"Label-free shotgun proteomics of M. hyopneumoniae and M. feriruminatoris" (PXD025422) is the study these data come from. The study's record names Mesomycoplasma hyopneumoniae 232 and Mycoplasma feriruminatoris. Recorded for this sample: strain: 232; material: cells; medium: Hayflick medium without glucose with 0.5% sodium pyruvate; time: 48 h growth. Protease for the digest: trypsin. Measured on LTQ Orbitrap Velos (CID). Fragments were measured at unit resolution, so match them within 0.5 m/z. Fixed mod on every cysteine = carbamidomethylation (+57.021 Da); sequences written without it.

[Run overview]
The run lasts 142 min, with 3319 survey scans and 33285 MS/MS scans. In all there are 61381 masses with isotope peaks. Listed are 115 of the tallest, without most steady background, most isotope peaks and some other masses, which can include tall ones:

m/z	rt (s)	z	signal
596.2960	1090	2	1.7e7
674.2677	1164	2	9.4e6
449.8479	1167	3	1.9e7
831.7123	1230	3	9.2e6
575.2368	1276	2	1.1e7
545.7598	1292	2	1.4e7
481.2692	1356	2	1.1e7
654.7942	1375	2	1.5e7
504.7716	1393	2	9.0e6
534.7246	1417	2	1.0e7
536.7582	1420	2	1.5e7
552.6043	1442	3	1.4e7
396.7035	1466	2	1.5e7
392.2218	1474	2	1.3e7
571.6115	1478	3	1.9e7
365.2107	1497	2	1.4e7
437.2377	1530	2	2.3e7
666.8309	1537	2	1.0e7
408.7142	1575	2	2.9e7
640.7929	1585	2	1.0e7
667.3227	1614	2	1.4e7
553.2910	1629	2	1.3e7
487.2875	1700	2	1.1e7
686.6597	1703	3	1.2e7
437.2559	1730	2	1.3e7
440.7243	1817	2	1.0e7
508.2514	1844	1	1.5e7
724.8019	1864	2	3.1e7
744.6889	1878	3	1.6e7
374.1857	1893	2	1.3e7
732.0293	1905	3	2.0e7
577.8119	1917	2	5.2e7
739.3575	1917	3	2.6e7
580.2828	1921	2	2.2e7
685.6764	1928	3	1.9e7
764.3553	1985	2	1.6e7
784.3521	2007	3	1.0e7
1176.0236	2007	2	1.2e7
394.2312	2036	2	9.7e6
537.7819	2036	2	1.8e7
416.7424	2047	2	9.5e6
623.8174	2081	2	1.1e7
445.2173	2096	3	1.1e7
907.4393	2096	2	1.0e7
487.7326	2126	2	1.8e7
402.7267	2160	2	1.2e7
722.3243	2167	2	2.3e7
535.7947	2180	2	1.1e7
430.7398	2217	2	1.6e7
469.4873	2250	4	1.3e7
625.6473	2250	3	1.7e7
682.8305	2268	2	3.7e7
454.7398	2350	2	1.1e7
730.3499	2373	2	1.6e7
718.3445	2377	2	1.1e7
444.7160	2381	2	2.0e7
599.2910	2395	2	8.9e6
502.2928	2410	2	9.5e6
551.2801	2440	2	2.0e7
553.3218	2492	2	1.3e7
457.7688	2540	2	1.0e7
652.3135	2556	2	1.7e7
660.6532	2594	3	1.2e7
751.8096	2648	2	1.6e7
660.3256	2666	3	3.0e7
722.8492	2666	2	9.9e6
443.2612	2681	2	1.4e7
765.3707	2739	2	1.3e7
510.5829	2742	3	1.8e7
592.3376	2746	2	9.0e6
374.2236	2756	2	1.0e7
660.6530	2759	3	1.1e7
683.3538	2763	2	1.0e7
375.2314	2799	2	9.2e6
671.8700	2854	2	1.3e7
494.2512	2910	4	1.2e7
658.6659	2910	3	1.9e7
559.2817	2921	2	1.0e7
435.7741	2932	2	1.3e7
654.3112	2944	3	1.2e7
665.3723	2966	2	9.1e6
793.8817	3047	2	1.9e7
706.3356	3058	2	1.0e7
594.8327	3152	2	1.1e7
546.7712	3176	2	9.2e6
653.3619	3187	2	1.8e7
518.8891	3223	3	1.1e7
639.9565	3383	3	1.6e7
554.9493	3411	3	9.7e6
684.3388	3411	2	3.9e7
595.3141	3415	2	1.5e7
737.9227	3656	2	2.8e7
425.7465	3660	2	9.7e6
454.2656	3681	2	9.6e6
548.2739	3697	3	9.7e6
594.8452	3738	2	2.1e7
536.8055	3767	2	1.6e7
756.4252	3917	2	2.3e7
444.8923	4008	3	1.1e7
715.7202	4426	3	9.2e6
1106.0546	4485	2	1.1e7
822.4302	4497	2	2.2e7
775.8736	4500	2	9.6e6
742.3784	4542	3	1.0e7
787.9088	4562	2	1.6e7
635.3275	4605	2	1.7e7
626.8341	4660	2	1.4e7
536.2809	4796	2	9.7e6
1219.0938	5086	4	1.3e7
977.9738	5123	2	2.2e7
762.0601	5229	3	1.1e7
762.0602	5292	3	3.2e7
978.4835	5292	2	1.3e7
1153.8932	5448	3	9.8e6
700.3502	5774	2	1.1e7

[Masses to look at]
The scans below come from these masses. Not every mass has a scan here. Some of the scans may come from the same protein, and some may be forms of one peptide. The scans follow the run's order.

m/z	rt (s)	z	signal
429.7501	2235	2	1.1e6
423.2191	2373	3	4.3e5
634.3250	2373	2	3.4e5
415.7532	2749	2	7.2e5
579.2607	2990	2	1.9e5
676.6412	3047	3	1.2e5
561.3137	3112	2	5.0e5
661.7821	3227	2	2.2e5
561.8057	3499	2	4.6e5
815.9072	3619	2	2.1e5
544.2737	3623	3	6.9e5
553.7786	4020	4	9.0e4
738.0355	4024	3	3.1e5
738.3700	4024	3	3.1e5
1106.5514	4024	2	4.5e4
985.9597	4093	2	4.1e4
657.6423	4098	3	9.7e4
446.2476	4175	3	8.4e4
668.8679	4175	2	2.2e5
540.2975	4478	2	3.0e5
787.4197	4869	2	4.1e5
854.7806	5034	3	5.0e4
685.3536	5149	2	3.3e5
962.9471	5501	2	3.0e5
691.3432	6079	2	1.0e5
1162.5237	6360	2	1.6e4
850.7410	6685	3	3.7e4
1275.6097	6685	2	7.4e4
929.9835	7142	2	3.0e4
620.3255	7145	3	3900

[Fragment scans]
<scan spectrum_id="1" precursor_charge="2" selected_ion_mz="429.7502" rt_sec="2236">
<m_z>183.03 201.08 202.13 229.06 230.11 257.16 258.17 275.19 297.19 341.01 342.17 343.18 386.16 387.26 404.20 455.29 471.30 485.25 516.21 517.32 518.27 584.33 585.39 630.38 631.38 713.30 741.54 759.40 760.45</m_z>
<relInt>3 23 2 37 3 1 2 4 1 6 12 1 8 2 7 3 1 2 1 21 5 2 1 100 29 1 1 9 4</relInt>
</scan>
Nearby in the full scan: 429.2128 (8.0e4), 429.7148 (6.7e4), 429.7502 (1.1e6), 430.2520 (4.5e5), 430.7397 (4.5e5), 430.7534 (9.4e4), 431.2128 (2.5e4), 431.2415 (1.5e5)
What it could be: {"VELIEQK": "confident, 99%"}
Peak identities: a2 at 201.08, b2 at 229.06, y2-H2O at 257.16, y2-NH3 at 258.17, y2 at 275.19, b3 at 342.17, y3-H2O at 386.16, y3 at 404.20, b4 at 455.29, y4 at 517.32, y4 M+1 at 518.27, b5 at 584.33, y5 at 630.38, y5 M+1 at 631.38, y6 at 759.40, y6 M+1 at 760.45

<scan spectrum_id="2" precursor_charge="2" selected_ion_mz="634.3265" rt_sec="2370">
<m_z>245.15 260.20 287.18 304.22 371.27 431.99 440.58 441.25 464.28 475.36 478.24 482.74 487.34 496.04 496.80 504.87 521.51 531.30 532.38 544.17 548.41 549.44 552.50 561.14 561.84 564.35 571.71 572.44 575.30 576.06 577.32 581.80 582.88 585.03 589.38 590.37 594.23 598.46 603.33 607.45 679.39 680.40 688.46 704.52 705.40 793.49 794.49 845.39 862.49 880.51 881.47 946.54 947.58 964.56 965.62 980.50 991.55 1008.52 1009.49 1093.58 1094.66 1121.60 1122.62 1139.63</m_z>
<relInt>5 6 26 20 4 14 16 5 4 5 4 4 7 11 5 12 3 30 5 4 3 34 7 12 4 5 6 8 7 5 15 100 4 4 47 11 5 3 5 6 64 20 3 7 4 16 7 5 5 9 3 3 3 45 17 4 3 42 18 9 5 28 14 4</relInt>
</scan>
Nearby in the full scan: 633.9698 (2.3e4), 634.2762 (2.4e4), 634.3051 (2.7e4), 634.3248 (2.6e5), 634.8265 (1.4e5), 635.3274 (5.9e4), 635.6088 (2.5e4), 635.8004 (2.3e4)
What it could be: {"FRPYDNSQLK": "confident, 99%"}
Peak identities: y2 at 260.20, b2-NH3 at 287.18, b2 at 304.22, y3-NH3 at 371.27, y4 at 475.36, b8++ at 504.87, b4 at 564.35, y5-NH3 at 572.44, y5 at 589.38, y5 M+1 at 590.37, b5 at 679.39, b5 M+1 at 680.40, y6 at 704.52, y6 M+1 at 705.40, b6 at 793.49, b6 M+1 at 794.49, b7-H2O at 862.49, b7 at 880.51, b7 M+1 at 881.47, y8-H2O at 946.54, y8-NH3 at 947.58, y8 at 964.56, y8 M+1 at 965.62, a8 at 980.50, b8-NH3 at 991.55, b8 at 1008.52, b8 M+1 at 1009.49, a9 at 1093.58, b9 at 1121.60, b9 M+1 at 1122.62

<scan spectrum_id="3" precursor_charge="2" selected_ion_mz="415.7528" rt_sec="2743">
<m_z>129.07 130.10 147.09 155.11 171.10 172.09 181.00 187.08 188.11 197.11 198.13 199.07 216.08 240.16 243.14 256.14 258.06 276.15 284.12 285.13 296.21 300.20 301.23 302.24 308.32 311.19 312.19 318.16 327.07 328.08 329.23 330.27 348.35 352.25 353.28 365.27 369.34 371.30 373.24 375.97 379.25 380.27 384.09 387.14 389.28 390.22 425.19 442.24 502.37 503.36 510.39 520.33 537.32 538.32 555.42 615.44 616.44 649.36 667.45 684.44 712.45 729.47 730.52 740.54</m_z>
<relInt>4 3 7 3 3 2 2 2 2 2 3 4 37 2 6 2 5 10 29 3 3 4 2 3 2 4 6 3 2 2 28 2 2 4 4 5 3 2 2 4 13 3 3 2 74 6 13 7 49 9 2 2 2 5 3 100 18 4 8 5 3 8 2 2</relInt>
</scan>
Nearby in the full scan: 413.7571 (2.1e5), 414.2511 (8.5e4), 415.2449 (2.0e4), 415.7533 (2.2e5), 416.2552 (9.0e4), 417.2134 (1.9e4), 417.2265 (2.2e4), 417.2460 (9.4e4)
What it could be: {"TNLILEK": "confident, 99%"}
Peak identities: y1 at 147.09, b2-H2O at 198.13, b2-NH3 at 199.07, b2 at 216.08, y2 at 276.15, b3-H2O at 311.19, b3-NH3 at 312.19, b3 at 329.23, y3-H2O at 371.30, y3 at 389.28, y3 M+1 at 390.22, b4-NH3 at 425.19, b4 at 442.24, y4 at 502.37, y4 M+1 at 503.36, b5-H2O at 537.32, b5-NH3 at 538.32, b5 at 555.42, y5 at 615.44, y5 M+1 at 616.44, b6-NH3 at 667.45, b6 at 684.44, y6-NH3 at 712.45, y6 at 729.47, y6 M+1 at 730.52

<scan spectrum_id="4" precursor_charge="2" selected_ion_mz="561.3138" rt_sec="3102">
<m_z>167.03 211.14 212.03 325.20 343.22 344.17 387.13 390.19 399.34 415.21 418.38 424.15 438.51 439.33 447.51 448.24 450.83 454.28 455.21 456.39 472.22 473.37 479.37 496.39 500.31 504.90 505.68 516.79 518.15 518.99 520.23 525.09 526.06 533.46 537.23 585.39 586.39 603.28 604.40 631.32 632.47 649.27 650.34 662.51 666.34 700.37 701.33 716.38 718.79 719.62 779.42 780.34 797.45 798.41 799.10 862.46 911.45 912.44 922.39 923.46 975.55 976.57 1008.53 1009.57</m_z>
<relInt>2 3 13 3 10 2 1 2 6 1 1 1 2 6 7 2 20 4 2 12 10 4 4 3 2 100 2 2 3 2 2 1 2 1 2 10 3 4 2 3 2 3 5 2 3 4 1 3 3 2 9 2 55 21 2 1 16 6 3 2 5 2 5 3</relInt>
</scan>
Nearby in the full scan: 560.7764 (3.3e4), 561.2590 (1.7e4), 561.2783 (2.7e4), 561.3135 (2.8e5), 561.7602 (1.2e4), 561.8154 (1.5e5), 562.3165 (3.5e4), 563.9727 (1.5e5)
What it could be: {"IPNPDLEPVK": "confident, 99%"}
Peak identities: b2 at 211.14, y3 at 343.22, y7++ at 399.34, y4-H2O at 454.28, y8++ at 456.39, y4 at 472.22, y4 M+1 at 473.37, y9++ at 504.90, b5-NH3 at 520.23, b5 at 537.23, y5 at 585.39, y5 M+1 at 586.39, b6 at 650.34, y6 at 700.37, y6 M+1 at 701.33, b7 at 779.42, y7 at 797.45, y7 M+1 at 798.41, y8 at 911.45, y8 M+1 at 912.44, b9 at 975.55, b9 M+1 at 976.57, y9 at 1008.53, y9 M+1 at 1009.57

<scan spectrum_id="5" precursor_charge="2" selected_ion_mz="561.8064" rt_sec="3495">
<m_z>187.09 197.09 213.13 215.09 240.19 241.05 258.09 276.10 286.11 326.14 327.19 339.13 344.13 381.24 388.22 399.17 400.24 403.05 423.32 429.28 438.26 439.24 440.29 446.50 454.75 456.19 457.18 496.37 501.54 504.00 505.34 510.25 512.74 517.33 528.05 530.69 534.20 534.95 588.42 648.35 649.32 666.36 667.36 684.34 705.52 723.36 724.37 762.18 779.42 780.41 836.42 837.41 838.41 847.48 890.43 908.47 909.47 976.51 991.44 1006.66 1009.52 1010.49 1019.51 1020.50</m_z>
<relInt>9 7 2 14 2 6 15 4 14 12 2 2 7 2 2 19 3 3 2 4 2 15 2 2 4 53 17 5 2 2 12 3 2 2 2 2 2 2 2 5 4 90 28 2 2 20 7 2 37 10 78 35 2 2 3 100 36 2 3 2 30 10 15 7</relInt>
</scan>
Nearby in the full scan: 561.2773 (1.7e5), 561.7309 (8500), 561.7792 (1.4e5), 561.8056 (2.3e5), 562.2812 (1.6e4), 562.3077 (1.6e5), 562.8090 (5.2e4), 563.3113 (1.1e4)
What it could be: {"ITEINLYEK": "confident, 99%"}
Peak identities: a2 at 187.09, b2-H2O at 197.09, b2 at 215.09, y2-H2O at 258.09, y2 at 276.10, b3-H2O at 326.14, b3 at 344.13, a4 at 429.28, y3 at 439.24, y3 M+1 at 440.29, y7++ at 454.75, y8++ at 505.34, y5-H2O at 648.35, y5 at 666.36, b6 at 684.34, y6 at 779.42, y6 M+1 at 780.41, b7 at 847.48, y7-H2O at 890.43, y7 at 908.47, y7 M+1 at 909.47, b8 at 976.51, y8-H2O at 991.44, y8 at 1009.52, y8 M+1 at 1010.49

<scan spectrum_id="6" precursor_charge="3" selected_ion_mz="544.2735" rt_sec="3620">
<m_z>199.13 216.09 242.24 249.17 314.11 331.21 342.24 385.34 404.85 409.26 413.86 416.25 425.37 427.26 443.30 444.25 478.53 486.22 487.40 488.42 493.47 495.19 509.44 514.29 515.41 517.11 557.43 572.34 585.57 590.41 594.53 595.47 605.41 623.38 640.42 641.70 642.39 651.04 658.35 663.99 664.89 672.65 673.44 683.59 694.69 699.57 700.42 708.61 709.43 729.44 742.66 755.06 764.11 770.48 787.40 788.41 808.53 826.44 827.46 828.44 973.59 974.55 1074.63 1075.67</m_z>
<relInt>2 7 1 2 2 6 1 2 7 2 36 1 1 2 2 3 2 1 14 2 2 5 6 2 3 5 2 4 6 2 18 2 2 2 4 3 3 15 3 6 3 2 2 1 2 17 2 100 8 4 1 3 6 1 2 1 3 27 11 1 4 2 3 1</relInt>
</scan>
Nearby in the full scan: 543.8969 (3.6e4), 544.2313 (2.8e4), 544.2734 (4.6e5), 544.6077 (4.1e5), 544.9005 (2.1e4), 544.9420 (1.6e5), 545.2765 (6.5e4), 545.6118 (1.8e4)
What it could be: {"SQDLLTFPSQEHTK": "confident, 99%"}
Peak identities: b2-NH3 at 199.13, b2 at 216.09, b3 at 331.21, y7++ at 413.86, b4-NH3 at 427.26, b4 at 444.25, y8++ at 487.40, b9++ at 495.19, b5 at 557.43, y10++ at 594.53, b6-H2O at 640.42, y5 at 642.39, y11++ at 651.04, b6 at 658.35, y12-H2O++ at 699.57, y12++ at 708.61, y6 at 729.44, b7-H2O at 787.40, y7 at 826.44, y7 M+1 at 827.46, y8 at 973.59, y8 M+1 at 974.55, y9 at 1074.63, y9 M+1 at 1075.67

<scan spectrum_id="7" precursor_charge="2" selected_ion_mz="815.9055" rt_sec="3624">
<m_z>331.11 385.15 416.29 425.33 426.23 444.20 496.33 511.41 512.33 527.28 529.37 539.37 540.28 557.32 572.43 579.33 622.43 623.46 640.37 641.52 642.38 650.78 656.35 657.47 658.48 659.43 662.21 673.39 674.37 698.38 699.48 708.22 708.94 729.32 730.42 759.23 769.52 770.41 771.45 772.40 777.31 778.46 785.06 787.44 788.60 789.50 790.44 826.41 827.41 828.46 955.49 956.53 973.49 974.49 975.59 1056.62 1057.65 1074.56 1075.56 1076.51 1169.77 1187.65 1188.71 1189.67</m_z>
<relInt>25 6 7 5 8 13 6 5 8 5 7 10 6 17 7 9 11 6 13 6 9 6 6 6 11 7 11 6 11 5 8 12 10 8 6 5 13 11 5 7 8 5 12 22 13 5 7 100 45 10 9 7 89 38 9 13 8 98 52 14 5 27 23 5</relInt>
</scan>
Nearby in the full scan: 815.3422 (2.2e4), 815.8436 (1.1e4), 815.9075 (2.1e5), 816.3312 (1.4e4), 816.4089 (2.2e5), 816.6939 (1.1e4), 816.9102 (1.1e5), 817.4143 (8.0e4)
The same neutral mass as scan 6, in a different charge state and at about the same time. Shared peaks include that scan's b5, b6, y5, y6, y7, y8, y9 and y11++.
What it could be: {"SQDLLTFPSQEHTK": "confident, 99%"}
Peak identities: b3 at 331.11, y3 at 385.15, a4 at 416.29, b4-H2O at 426.23, b4 at 444.20, y4-H2O at 496.33, b5-H2O at 539.37, b5 at 557.32, b6-H2O at 640.37, b6-H2O M+1 at 641.52, y5 at 642.38, y11++ at 650.78, b6 at 658.48, y6 at 729.32, y13++ at 772.40, b7-H2O at 787.44, b7-H2O M+1 at 788.60, y7 at 826.41, y7 M+1 at 827.41, y8-H2O at 955.49, y8 at 973.49, y8 M+1 at 974.49, y9-H2O at 1056.62, y9-H2O M+1 at 1057.65, y9 at 1074.56, y9 M+1 at 1075.56, y10 at 1187.65, y10 M+1 at 1188.71

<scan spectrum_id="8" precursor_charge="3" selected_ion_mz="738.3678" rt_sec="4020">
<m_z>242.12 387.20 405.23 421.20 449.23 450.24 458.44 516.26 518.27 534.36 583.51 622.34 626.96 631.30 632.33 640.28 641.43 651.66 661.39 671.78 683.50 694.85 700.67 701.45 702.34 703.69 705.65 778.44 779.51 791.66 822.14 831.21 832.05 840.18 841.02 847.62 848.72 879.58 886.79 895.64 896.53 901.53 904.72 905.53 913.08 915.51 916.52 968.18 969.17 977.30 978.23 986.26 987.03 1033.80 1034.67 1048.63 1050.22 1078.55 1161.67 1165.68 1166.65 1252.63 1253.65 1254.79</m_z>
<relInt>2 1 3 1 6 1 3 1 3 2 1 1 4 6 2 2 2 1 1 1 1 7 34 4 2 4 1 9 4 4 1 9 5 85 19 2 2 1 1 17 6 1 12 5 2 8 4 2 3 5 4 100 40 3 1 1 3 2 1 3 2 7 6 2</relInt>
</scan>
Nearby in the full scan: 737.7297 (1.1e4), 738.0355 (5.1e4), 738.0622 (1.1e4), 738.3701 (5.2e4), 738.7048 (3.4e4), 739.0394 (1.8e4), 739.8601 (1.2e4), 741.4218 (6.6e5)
What it could be: {"IKYEPDTISSYHFLNQEK picked at isotope +1": "confident, 98%"}
Peak identities: b2 at 242.12, b3 at 405.23, y7++ at 458.44, y4 at 518.27, b4 at 534.36, y10++ at 626.96, y17+++ at 700.67, y6 at 778.44, y6 M+1 at 779.51, y14-H2O++ at 831.21, y14++ at 840.18, y15-H2O++ at 895.64, y15++ at 904.72, y7 at 915.51, y7 M+1 at 916.52, b16++ at 969.17, y16++ at 986.26, b17++ at 1033.80, y17++ at 1050.22, y9 at 1165.68, y9 M+1 at 1166.65, y10 at 1252.63, y10 M+1 at 1253.65

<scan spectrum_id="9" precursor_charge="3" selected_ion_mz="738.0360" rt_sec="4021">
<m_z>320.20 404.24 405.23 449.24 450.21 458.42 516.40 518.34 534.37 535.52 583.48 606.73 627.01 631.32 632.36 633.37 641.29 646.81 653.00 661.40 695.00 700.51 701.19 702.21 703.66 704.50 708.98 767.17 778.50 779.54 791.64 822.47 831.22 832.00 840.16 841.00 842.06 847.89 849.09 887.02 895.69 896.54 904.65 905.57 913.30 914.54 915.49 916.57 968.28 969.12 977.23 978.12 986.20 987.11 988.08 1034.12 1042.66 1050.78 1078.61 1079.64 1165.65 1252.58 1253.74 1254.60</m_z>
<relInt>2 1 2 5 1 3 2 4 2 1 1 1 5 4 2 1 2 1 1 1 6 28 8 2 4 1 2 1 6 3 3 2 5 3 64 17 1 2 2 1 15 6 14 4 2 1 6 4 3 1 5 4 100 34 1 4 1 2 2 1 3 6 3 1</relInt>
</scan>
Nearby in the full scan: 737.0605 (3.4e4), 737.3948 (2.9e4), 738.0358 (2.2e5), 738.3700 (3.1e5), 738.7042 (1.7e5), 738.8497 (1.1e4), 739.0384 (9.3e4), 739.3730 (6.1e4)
What it could be: {"IKYEPDTISSYHFLNQEK": "confident, 99%"}
Peak identities: b3 at 405.23, y7++ at 458.42, y4 at 518.34, b4 at 534.37, y10++ at 627.01, y17+++ at 700.51, y6 at 778.50, y6 M+1 at 779.54, y14++ at 840.16, b14++ at 847.89, y15++ at 904.65, y7 at 915.49, y7 M+1 at 916.57, y16++ at 986.20, y9 at 1165.65, y10 at 1252.58, y10 M+1 at 1253.74

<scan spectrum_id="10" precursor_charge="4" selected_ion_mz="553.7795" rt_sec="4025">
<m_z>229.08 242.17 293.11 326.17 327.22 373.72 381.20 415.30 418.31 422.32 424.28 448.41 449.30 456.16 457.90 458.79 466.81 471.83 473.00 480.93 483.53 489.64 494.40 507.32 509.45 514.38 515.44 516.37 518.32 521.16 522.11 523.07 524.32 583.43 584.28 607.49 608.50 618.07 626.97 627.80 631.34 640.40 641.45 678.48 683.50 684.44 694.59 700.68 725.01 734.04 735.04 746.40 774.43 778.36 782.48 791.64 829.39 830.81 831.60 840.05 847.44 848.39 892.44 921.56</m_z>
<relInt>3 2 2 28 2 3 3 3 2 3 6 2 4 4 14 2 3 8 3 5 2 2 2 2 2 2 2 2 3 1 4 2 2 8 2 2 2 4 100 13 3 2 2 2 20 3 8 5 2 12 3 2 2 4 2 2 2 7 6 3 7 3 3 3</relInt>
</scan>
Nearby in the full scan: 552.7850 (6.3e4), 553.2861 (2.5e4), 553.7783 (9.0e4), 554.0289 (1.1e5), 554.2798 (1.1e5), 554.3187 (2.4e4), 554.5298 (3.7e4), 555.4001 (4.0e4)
The same neutral mass as scan 9, in a different charge state and at about the same time. Shared peaks include that scan's y4, y6 and y10++.
What it could be: {"IKYEPDTISSYHFLNQEK": "confident, 99%"}
Peak identities: y4 at 518.32, b9++ at 524.32, y9++ at 583.43, y10++ at 626.97, y11++ at 683.50, y12++ at 734.04, b6 at 746.40, y6 at 778.36, b7-H2O at 829.39, b7 at 847.44, b7 M+1 at 848.39

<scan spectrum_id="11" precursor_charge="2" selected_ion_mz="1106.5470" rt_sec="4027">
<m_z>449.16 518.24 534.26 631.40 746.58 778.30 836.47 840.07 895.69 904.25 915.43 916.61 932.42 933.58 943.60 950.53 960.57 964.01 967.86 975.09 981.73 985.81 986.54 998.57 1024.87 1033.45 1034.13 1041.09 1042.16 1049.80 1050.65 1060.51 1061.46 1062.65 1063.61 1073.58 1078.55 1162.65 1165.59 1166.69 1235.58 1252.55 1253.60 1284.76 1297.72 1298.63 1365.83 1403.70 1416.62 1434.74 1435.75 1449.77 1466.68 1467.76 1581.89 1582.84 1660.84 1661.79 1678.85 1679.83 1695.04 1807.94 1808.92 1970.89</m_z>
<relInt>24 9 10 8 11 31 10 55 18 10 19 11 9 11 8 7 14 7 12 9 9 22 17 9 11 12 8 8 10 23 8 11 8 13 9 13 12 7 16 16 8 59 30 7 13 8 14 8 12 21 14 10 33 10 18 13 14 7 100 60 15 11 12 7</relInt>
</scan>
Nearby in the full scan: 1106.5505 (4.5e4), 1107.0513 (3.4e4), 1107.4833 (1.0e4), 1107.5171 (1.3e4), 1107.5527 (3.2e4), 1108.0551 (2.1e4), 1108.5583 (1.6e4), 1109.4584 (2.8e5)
Same neutral mass as scan 9, at another charge and at about the same time. Recurring here: that scan's b4, y4, y6, y7, y9, y10 and y14++.
What it could be: {"IKYEPDTISSYHFLNQEK": "confident, 99%"}
Peak identities: y4 at 518.24, b4 at 534.26, b6 at 746.58, y6 at 778.30, y14++ at 840.07, y7 at 915.43, y7 M+1 at 916.61, a8 at 932.42, b8-NH3 at 943.60, b8 at 960.57, y8-H2O at 1060.51, y8-H2O M+1 at 1061.46, y8 at 1078.55, y9 at 1165.59, y10-NH3 at 1235.58, y10 at 1252.55, y10 M+1 at 1253.60, b11 at 1297.72, b11 M+1 at 1298.63, y11 at 1365.83, b12-H2O at 1416.62, b12 at 1434.74, b12 M+1 at 1435.75, y12-NH3 at 1449.77, y12 at 1466.68, y12 M+1 at 1467.76, y13 or b13 at 1581.89, y14-H2O at 1660.84, y14 at 1678.85, y14 M+1 at 1679.83, b14 at 1695.04, y15 at 1807.94, y16 at 1970.89

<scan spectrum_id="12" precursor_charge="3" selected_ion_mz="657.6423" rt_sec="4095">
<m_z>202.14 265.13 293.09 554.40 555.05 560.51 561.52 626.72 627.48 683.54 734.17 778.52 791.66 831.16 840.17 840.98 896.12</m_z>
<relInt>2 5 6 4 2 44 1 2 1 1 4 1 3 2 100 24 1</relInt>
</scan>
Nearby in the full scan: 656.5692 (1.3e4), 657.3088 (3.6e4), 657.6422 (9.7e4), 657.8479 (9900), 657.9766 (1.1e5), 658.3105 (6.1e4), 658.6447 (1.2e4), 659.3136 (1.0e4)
What it could be: {"YEPDTISSYHFLNQEK": "probable, 90%"}
Peak identities: a2 at 265.13, b2 at 293.09, y14-H2O+++ at 554.40, y14+++ at 560.51, y12++ at 734.17, y13++ at 791.66, y14-H2O++ at 831.16, y14++ at 840.17

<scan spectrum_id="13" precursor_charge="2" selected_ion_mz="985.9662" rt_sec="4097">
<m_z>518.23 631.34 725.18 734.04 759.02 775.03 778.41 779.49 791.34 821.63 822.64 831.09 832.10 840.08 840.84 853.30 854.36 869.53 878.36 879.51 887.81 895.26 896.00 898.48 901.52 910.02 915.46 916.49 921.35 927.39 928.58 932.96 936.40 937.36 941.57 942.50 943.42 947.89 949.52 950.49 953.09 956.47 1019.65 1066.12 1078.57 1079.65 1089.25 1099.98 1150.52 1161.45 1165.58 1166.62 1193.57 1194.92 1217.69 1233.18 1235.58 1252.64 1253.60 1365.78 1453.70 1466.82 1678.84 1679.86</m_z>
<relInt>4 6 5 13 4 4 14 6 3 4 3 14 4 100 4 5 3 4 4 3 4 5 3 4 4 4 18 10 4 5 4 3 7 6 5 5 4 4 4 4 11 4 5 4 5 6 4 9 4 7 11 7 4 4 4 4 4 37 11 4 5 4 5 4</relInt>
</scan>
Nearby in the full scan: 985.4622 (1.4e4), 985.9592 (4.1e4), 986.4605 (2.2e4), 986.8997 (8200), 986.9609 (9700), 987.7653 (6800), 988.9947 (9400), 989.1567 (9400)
Same neutral mass as scan 12, at another charge and at about the same time. Recurring here: that scan's y12++, y13++ and y14++.
What it could be: {"YEPDTISSYHFLNQEK": "probable, 90%"}
Peak identities: y4 at 518.23, y5 at 631.34, y12++ at 734.04, y6 at 778.41, y6 M+1 at 779.49, y13++ at 791.34, y14-H2O++ at 831.09, y14++ at 840.08, y7-NH3 at 898.48, y7 at 915.46, y7 M+1 at 916.49, y8 at 1078.57, y9 at 1165.58, y9 M+1 at 1166.62, b10 at 1193.57, y10-NH3 at 1235.58, y10 at 1252.64, y10 M+1 at 1253.60, y11 at 1365.78, b12 at 1453.70, y12 at 1466.82

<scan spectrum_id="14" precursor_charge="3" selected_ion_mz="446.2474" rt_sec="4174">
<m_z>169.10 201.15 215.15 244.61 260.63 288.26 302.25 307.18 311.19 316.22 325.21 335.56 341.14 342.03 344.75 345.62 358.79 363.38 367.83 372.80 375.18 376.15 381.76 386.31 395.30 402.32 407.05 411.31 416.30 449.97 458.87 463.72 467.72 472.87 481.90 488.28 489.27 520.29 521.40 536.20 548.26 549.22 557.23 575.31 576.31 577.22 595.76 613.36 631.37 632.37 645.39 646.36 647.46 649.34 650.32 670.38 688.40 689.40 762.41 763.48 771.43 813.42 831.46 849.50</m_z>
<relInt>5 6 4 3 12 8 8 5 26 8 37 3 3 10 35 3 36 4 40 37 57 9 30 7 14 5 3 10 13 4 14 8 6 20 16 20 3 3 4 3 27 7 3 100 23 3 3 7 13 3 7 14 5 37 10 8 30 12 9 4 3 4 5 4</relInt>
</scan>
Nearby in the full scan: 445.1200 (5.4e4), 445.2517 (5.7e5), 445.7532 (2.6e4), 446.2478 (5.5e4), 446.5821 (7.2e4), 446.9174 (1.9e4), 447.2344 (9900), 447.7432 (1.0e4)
What it could be: {"YRDITLSLPMK": "confident, 99%"}
Peak identities: y4++ at 244.61, y5++ at 288.26, b5-H2O++ at 316.22, b5++ at 325.21, y6++ at 344.75, b6-H2O++ at 372.80, y3 at 375.18, y3 M+1 at 376.15, b6++ at 381.76, y7++ at 395.30, b7-H2O++ at 416.30, b8-H2O++ at 472.87, b8++ at 481.90, y4 at 488.28, y4 M+1 at 489.27, a4 at 520.29, b4 at 548.26, b4 M+1 at 549.22, y5 at 575.31, y5 M+1 at 576.31, b10++ at 595.76, b5 at 649.34, b5 M+1 at 650.32, y6-H2O at 670.38, y6 at 688.40, y6 M+1 at 689.40, b6 at 762.41, b6 M+1 at 763.48, y7-H2O at 771.43, b7-H2O at 831.46, b7 at 849.50

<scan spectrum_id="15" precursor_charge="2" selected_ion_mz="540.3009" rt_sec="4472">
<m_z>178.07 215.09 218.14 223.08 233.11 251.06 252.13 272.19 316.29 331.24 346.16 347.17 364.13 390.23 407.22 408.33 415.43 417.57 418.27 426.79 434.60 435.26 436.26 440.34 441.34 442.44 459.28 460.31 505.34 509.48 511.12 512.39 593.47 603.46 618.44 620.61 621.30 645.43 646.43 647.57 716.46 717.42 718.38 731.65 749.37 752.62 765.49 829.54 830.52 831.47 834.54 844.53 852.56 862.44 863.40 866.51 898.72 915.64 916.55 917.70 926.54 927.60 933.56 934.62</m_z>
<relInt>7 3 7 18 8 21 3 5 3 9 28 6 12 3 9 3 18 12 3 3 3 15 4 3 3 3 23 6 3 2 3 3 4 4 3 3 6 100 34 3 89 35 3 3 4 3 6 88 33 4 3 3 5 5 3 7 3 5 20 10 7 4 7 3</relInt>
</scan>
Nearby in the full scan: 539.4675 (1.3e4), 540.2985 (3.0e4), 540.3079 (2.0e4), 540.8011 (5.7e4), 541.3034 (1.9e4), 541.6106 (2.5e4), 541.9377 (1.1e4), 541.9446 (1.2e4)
What it could be: {"YSLAWQLAK": "probable, 90%"}
Peak identities: y2 at 218.14, a2 at 223.08, b2-H2O at 233.11, b2 at 251.06, y3 at 331.24, b3-H2O at 346.16, b3 at 364.13, a4 at 407.22, y7++ at 415.43, b4 at 435.26, b4 M+1 at 436.26, y4 at 459.28, y4 M+1 at 460.31, b5 at 621.30, y5 at 645.43, y5 M+1 at 646.43, y6 at 716.46, y6 M+1 at 717.42, b6 at 749.37, y7 at 829.54, y7 M+1 at 830.52, b7-H2O at 844.53, b7 at 862.44, b7 M+1 at 863.40, y8 at 916.55, y8 M+1 at 917.70, b8 at 933.56, b8 M+1 at 934.62

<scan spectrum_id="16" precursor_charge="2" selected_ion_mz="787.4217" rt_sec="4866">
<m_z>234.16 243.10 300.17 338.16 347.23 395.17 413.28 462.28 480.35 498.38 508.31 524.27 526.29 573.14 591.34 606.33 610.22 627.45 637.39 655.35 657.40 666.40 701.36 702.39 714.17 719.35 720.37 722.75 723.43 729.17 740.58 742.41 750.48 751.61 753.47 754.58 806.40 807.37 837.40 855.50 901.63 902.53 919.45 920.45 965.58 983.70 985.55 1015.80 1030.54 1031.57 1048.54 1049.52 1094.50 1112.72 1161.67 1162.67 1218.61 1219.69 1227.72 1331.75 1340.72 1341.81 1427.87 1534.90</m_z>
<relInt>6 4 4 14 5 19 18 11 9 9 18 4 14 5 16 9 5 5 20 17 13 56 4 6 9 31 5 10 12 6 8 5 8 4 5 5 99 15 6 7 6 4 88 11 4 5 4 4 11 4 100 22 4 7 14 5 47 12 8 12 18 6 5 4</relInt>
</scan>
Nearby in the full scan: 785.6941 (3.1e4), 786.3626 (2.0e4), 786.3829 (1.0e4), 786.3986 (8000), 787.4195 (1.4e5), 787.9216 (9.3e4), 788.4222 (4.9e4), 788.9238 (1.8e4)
What it could be: {"EILGLELSQEDISK": "confident, 99%"}
Peak identities: y2 at 234.16, b2 at 243.10, b3-H2O at 338.16, y3 at 347.23, b4-H2O at 395.17, b4 at 413.28, y4 at 462.28, a5 at 498.38, b5-H2O at 508.31, b5 at 526.29, y5 at 591.34, a6 at 627.45, b6-H2O at 637.39, b6 at 655.35, y12-H2O++ at 657.40, y12++ at 666.40, y6-H2O at 701.36, y6-NH3 at 702.39, y6 at 719.35, y6 M+1 at 720.37, b7-H2O at 750.48, b7-H2O M+1 at 751.61, y7 at 806.40, y7 M+1 at 807.37, b8-H2O at 837.40, b8 at 855.50, y8-H2O at 901.63, y8 at 919.45, y8 M+1 at 920.45, b9-H2O at 965.58, b9 at 983.70, y9-H2O at 1030.54, y9 at 1048.54, y9 M+1 at 1049.52, b10-H2O at 1094.50, b10 at 1112.72, y10 at 1161.67, y10 M+1 at 1162.67, y11 at 1218.61, y11 M+1 at 1219.69, b11 at 1227.72, y12 at 1331.75, b12 at 1340.72, b12 M+1 at 1341.81

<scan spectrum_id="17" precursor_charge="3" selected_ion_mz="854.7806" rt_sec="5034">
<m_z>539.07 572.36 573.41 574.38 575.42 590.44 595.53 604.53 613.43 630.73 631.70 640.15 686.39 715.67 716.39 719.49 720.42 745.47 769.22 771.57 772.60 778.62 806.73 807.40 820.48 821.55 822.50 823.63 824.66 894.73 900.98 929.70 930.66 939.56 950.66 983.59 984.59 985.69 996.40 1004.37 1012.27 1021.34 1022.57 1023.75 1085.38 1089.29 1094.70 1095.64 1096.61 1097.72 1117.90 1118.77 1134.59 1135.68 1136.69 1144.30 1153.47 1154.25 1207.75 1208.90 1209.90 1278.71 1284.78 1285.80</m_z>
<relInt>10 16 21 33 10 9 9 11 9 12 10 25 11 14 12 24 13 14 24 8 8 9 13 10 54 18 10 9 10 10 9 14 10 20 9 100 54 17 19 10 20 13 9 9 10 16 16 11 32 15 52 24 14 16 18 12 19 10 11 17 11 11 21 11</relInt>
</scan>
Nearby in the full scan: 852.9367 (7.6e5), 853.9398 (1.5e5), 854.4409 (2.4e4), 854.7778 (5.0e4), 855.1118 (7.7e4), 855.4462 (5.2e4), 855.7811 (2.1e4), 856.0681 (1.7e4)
What it could be: {"GSIAGWNHSLALASTIYTSEDLKK": "confident, 99%"}
Peak identities: b6 at 572.36, b12++ at 604.53, b13++ at 640.15, b7 at 686.39, y6 at 719.49, y6 M+1 at 720.42, y7 at 820.48, y7 M+1 at 821.55, y8 at 983.59, y8 M+1 at 984.59, y19++ at 1089.29, b11 at 1094.70, b11 M+1 at 1095.64, y9 at 1096.61, y9 M+1 at 1097.72, y20++ at 1117.90, b12 at 1207.75, b23++ at 1208.90, b13 at 1278.71, y11 at 1284.78, y11 M+1 at 1285.80

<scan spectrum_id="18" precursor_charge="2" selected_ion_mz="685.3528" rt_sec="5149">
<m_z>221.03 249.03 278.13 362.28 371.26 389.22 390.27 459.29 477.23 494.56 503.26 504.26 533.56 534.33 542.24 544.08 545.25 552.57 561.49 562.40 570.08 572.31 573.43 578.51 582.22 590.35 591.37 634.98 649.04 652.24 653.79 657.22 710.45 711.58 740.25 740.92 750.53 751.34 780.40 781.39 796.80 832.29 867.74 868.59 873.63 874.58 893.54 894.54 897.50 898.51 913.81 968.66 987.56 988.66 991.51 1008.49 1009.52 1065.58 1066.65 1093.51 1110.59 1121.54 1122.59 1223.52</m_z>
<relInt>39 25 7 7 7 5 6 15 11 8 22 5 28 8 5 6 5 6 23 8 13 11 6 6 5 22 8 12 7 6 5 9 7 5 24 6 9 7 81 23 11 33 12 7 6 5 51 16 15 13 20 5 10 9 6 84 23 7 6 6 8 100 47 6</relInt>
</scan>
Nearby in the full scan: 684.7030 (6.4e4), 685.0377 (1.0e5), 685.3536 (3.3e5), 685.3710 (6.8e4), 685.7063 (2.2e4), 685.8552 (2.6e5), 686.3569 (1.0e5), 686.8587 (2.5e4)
What it could be: {"TFLDLNYNELK": "confident, 99%"}
Peak identities: a2 at 221.03, b2 at 249.03, b3 at 362.28, y3-H2O at 371.26, y3 at 389.22, b4-H2O at 459.29, b4 at 477.23, y4 at 503.26, y4 M+1 at 504.26, y9++ at 561.49, b5-H2O at 572.31, b5 at 590.35, b5 M+1 at 591.37, y10++ at 634.98, y6 at 780.40, y6 M+1 at 781.39, y7 at 893.54, y7 M+1 at 894.54, y8-NH3 at 991.51, y8 at 1008.49, y8 M+1 at 1009.52, b9-NH3 at 1093.51, b9 at 1110.59, y9 at 1121.54, y9 M+1 at 1122.59, b10 at 1223.52

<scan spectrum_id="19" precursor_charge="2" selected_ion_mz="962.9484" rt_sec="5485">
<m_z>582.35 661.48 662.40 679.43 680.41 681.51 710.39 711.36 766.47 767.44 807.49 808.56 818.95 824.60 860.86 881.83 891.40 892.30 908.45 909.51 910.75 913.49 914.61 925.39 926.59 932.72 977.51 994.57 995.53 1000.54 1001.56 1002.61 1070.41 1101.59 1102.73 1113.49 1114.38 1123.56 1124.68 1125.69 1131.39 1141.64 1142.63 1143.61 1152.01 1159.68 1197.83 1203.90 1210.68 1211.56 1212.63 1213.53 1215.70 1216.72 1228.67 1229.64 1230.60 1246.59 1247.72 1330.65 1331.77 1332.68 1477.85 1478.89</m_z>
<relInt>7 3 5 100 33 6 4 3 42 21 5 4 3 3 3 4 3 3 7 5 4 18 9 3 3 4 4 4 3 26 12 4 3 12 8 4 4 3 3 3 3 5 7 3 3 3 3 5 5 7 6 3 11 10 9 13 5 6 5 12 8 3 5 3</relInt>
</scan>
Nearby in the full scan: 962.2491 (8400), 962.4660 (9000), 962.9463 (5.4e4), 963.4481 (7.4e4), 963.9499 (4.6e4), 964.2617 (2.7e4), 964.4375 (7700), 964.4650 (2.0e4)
What it could be: {"IGYNFDNTSFSPPFYR": "confident, 99%"}
Peak identities: y4 at 582.35, y5-H2O at 661.48, y5-NH3 at 662.40, y5 at 679.43, y5 M+1 at 680.41, b6 at 710.39, y6 at 766.47, y6 M+1 at 767.44, b7-NH3 at 807.49, b7-NH3 M+1 at 808.56, b8-NH3 at 908.45, b8-NH3 M+1 at 909.51, y7 at 913.49, y7 M+1 at 914.61, b8 at 925.39, b9-H2O at 994.57, y8 at 1000.54, y8 M+1 at 1001.56, y9 at 1101.59, y9 M+1 at 1102.73, b10 at 1159.68, y10 at 1215.70, y10 M+1 at 1216.72, b11-H2O at 1228.67, b11-NH3 at 1229.64, b11-NH3 M+1 at 1230.60, b11 at 1246.59, b11 M+1 at 1247.72, y11 at 1330.65, y11 M+1 at 1331.77, y12 at 1477.85, y12 M+1 at 1478.89

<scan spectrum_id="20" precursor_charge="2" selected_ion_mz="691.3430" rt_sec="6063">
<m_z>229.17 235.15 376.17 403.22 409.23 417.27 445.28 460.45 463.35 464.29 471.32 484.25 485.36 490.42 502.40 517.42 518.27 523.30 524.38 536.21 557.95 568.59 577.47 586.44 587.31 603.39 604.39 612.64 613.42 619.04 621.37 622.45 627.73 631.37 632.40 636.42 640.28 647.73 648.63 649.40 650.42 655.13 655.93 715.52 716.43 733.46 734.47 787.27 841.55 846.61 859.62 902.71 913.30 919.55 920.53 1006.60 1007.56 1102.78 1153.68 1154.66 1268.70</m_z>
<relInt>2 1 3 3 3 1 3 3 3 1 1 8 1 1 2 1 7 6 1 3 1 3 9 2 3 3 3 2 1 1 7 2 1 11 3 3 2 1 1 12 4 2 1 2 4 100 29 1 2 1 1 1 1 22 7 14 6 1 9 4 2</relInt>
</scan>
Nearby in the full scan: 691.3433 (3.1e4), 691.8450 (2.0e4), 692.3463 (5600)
What it could be: {"IDFSWPINFDK": "confident, 99%"}
Peak identities: b3 at 376.17, y3 at 409.23, b4-H2O at 445.28, y7++ at 460.45, b4 at 463.35, y4 at 523.30, y4 M+1 at 524.38, y9++ at 577.47, a5 at 621.37, b5-H2O at 631.37, b5-H2O M+1 at 632.40, y5 at 636.42, b5 at 649.40, b5 M+1 at 650.42, y6-NH3 at 716.43, y6 at 733.46, y6 M+1 at 734.47, y7 at 919.55, y7 M+1 at 920.53, y8 at 1006.60, y8 M+1 at 1007.56, y9 at 1153.68, y9 M+1 at 1154.66

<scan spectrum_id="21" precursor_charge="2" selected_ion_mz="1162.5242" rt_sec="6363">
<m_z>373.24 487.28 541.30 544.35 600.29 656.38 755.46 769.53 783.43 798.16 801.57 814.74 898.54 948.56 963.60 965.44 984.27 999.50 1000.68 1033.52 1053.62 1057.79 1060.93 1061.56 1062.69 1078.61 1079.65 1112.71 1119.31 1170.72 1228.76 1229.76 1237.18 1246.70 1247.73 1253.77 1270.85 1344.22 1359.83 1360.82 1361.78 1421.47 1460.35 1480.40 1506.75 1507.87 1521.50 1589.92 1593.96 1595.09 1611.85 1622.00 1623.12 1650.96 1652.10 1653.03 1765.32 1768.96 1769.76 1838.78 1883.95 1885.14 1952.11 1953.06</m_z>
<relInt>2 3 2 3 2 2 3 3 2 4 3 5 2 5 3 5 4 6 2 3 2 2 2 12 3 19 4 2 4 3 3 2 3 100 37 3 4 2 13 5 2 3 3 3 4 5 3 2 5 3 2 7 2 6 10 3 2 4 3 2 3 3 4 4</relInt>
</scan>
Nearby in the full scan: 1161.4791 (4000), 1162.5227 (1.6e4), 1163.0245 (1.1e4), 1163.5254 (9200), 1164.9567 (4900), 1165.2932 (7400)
What it could be: {"YNYDFDFLPADSEFLNPEK": "confident, 99%"}
Peak identities: y3 at 373.24, y4 at 487.28, b7-NH3 at 948.56, y8 at 963.60, b7 at 965.44, b8-NH3 at 1061.56, b8-NH3 M+1 at 1062.69, b8 or y9 at 1078.61, y11 at 1246.70, y11 M+1 at 1247.73, y12 at 1359.83, y12 M+1 at 1360.82, y14 at 1622.00, y14 M+1 at 1623.12, y15 at 1768.96, y16 at 1883.95, y16 M+1 at 1885.14

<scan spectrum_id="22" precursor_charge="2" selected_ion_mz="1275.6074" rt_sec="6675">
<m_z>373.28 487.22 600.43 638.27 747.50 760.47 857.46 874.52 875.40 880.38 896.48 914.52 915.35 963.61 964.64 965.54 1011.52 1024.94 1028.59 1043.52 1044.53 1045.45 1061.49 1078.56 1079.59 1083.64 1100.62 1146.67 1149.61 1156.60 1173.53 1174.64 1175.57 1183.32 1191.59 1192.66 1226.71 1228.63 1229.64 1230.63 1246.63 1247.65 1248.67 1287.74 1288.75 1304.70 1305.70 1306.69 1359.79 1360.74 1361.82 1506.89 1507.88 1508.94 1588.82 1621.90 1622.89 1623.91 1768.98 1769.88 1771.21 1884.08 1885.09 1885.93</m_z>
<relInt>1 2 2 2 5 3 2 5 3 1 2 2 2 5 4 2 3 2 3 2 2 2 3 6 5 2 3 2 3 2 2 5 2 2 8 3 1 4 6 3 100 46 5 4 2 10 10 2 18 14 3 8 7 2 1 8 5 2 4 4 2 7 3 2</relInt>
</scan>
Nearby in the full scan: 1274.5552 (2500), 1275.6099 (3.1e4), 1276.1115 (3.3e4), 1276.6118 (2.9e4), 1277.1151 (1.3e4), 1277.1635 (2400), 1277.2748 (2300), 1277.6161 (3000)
Compared with scan 21, the neutral mass is about 226.17 Da heavier. Shared peaks include that scan's y3, y8, y11, y12, y14, y15 and y16. Shifted by that mass: that scan's b7 to 1191.59 (b9 here).
What it could be: {"ILYNYDFDFLPADSEFLNPEK": "confident, 99%"}
Peak identities: y3 at 373.28, y5 at 600.43, y6 at 747.50, y8 at 963.61, y8 M+1 at 964.64, b8 at 1044.53, y9-NH3 at 1061.49, y9 at 1078.56, y9 M+1 at 1079.59, y10 at 1149.61, b9-NH3 at 1174.64, b9-NH3 M+1 at 1175.57, b9 at 1191.59, b9 M+1 at 1192.66, y11-H2O at 1228.63, y11-NH3 at 1229.64, y11-NH3 M+1 at 1230.63, y11 at 1246.63, y11 M+1 at 1247.65, b10-NH3 at 1287.74, b10-NH3 M+1 at 1288.75, b10 at 1304.70, b10 M+1 at 1305.70, y12 at 1359.79, y12 M+1 at 1360.74, y13 at 1506.89, y13 M+1 at 1507.88, y14 at 1621.90, y14 M+1 at 1622.89, y15 at 1768.98, y15 M+1 at 1769.88, y16 at 1884.08, y16 M+1 at 1885.09

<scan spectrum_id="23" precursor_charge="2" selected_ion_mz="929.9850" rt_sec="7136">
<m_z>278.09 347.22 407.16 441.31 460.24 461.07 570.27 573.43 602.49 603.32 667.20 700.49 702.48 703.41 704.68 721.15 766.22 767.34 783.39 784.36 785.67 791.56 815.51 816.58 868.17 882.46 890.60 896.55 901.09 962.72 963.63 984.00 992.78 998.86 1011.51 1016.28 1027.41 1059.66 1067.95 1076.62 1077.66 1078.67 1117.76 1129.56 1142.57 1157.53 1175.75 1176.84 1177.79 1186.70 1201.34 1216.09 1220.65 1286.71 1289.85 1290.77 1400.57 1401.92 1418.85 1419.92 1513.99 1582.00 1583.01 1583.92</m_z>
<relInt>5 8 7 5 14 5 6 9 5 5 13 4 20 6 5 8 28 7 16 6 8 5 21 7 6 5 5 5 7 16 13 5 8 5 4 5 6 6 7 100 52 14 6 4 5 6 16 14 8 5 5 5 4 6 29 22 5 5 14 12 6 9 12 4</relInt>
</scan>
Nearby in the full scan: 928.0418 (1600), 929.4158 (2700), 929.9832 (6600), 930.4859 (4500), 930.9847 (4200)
What it could be: {"YNYENVNFLEILLSK": "confident, 99%"}
Peak identities: b2 at 278.09, y3 at 347.22, b3 at 441.31, y4 at 460.24, y4 M+1 at 461.07, b4 at 570.27, y5 at 573.43, b5-NH3 at 667.20, y6 at 702.48, y6 M+1 at 703.41, b6-NH3 at 766.22, b6-NH3 M+1 at 767.34, b6 at 783.39, b6 M+1 at 784.36, y13++ at 791.56, y7 at 815.51, y7 M+1 at 816.58, y8 at 962.72, b8-NH3 at 1027.41, y9-NH3 at 1059.66, y9 at 1076.62, y9 M+1 at 1077.66, a9 at 1129.56, b9 at 1157.53, y10 at 1175.75, y10 M+1 at 1176.84, b10 at 1286.71, y11 at 1289.85, y11 M+1 at 1290.77, y12-NH3 at 1401.92, y12 at 1418.85, y12 M+1 at 1419.92, y13 at 1582.00

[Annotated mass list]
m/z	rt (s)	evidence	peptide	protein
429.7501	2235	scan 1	VELIEQK	pheT
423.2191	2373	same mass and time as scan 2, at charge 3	FRPYDNSQLK	pheT
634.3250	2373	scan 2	FRPYDNSQLK	pheT
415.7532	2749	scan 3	TNLILEK	pheT
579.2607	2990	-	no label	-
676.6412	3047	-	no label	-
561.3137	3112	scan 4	IPNPDLEPVK	pheT
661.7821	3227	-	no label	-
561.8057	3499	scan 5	ITEINLYEK	pheT
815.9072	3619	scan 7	SQDLLTFPSQEHTK	pheT
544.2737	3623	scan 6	SQDLLTFPSQEHTK	pheT
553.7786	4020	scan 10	IKYEPDTISSYHFLNQEK	pheT
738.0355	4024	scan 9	IKYEPDTISSYHFLNQEK	pheT
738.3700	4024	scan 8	IKYEPDTISSYHFLNQEK picked at isotope +1	pheT
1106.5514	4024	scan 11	IKYEPDTISSYHFLNQEK	pheT
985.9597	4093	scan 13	YEPDTISSYHFLNQEK	pheT
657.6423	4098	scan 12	YEPDTISSYHFLNQEK	pheT
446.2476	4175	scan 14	YRDITLSLPMK	pheT
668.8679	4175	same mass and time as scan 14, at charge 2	YRDITLSLPMK	pheT
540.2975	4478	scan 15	YSLAWQLAK	pheT
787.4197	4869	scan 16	EILGLELSQEDISK	pheT
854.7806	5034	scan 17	GSIAGWNHSLALASTIYTSEDLKK	pheT
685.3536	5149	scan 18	TFLDLNYNELK	pheT
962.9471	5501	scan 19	IGYNFDNTSFSPPFYR	pheT
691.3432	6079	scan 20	IDFSWPINFDK	pheT
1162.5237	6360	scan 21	YNYDFDFLPADSEFLNPEK	pheT
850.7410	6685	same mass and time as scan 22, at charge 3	ILYNYDFDFLPADSEFLNPEK	pheT
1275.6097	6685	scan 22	ILYNYDFDFLPADSEFLNPEK	pheT
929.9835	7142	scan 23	YNYENVNFLEILLSK	pheT
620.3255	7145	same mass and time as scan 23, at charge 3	YNYENVNFLEILLSK	pheT

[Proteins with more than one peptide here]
- Scans 1, 2, 3, 4, 5, 6, 7, 8, 9, 10, 11, 12, 13, 14, 15, 16, 17, 18, 19, 20, 21, 22 and 23: 18 peptides of Phenylalanine--tRNA ligase beta subunit (pheT, Q601U6, Mesomycoplasma hyopneumoniae). These scans cover residues 273-279, 282-299, 372-382, 389-436, 470-479, 507-520, 523-531, 541-573, 577-597, 618-632 and 646-666 of its 718 residues.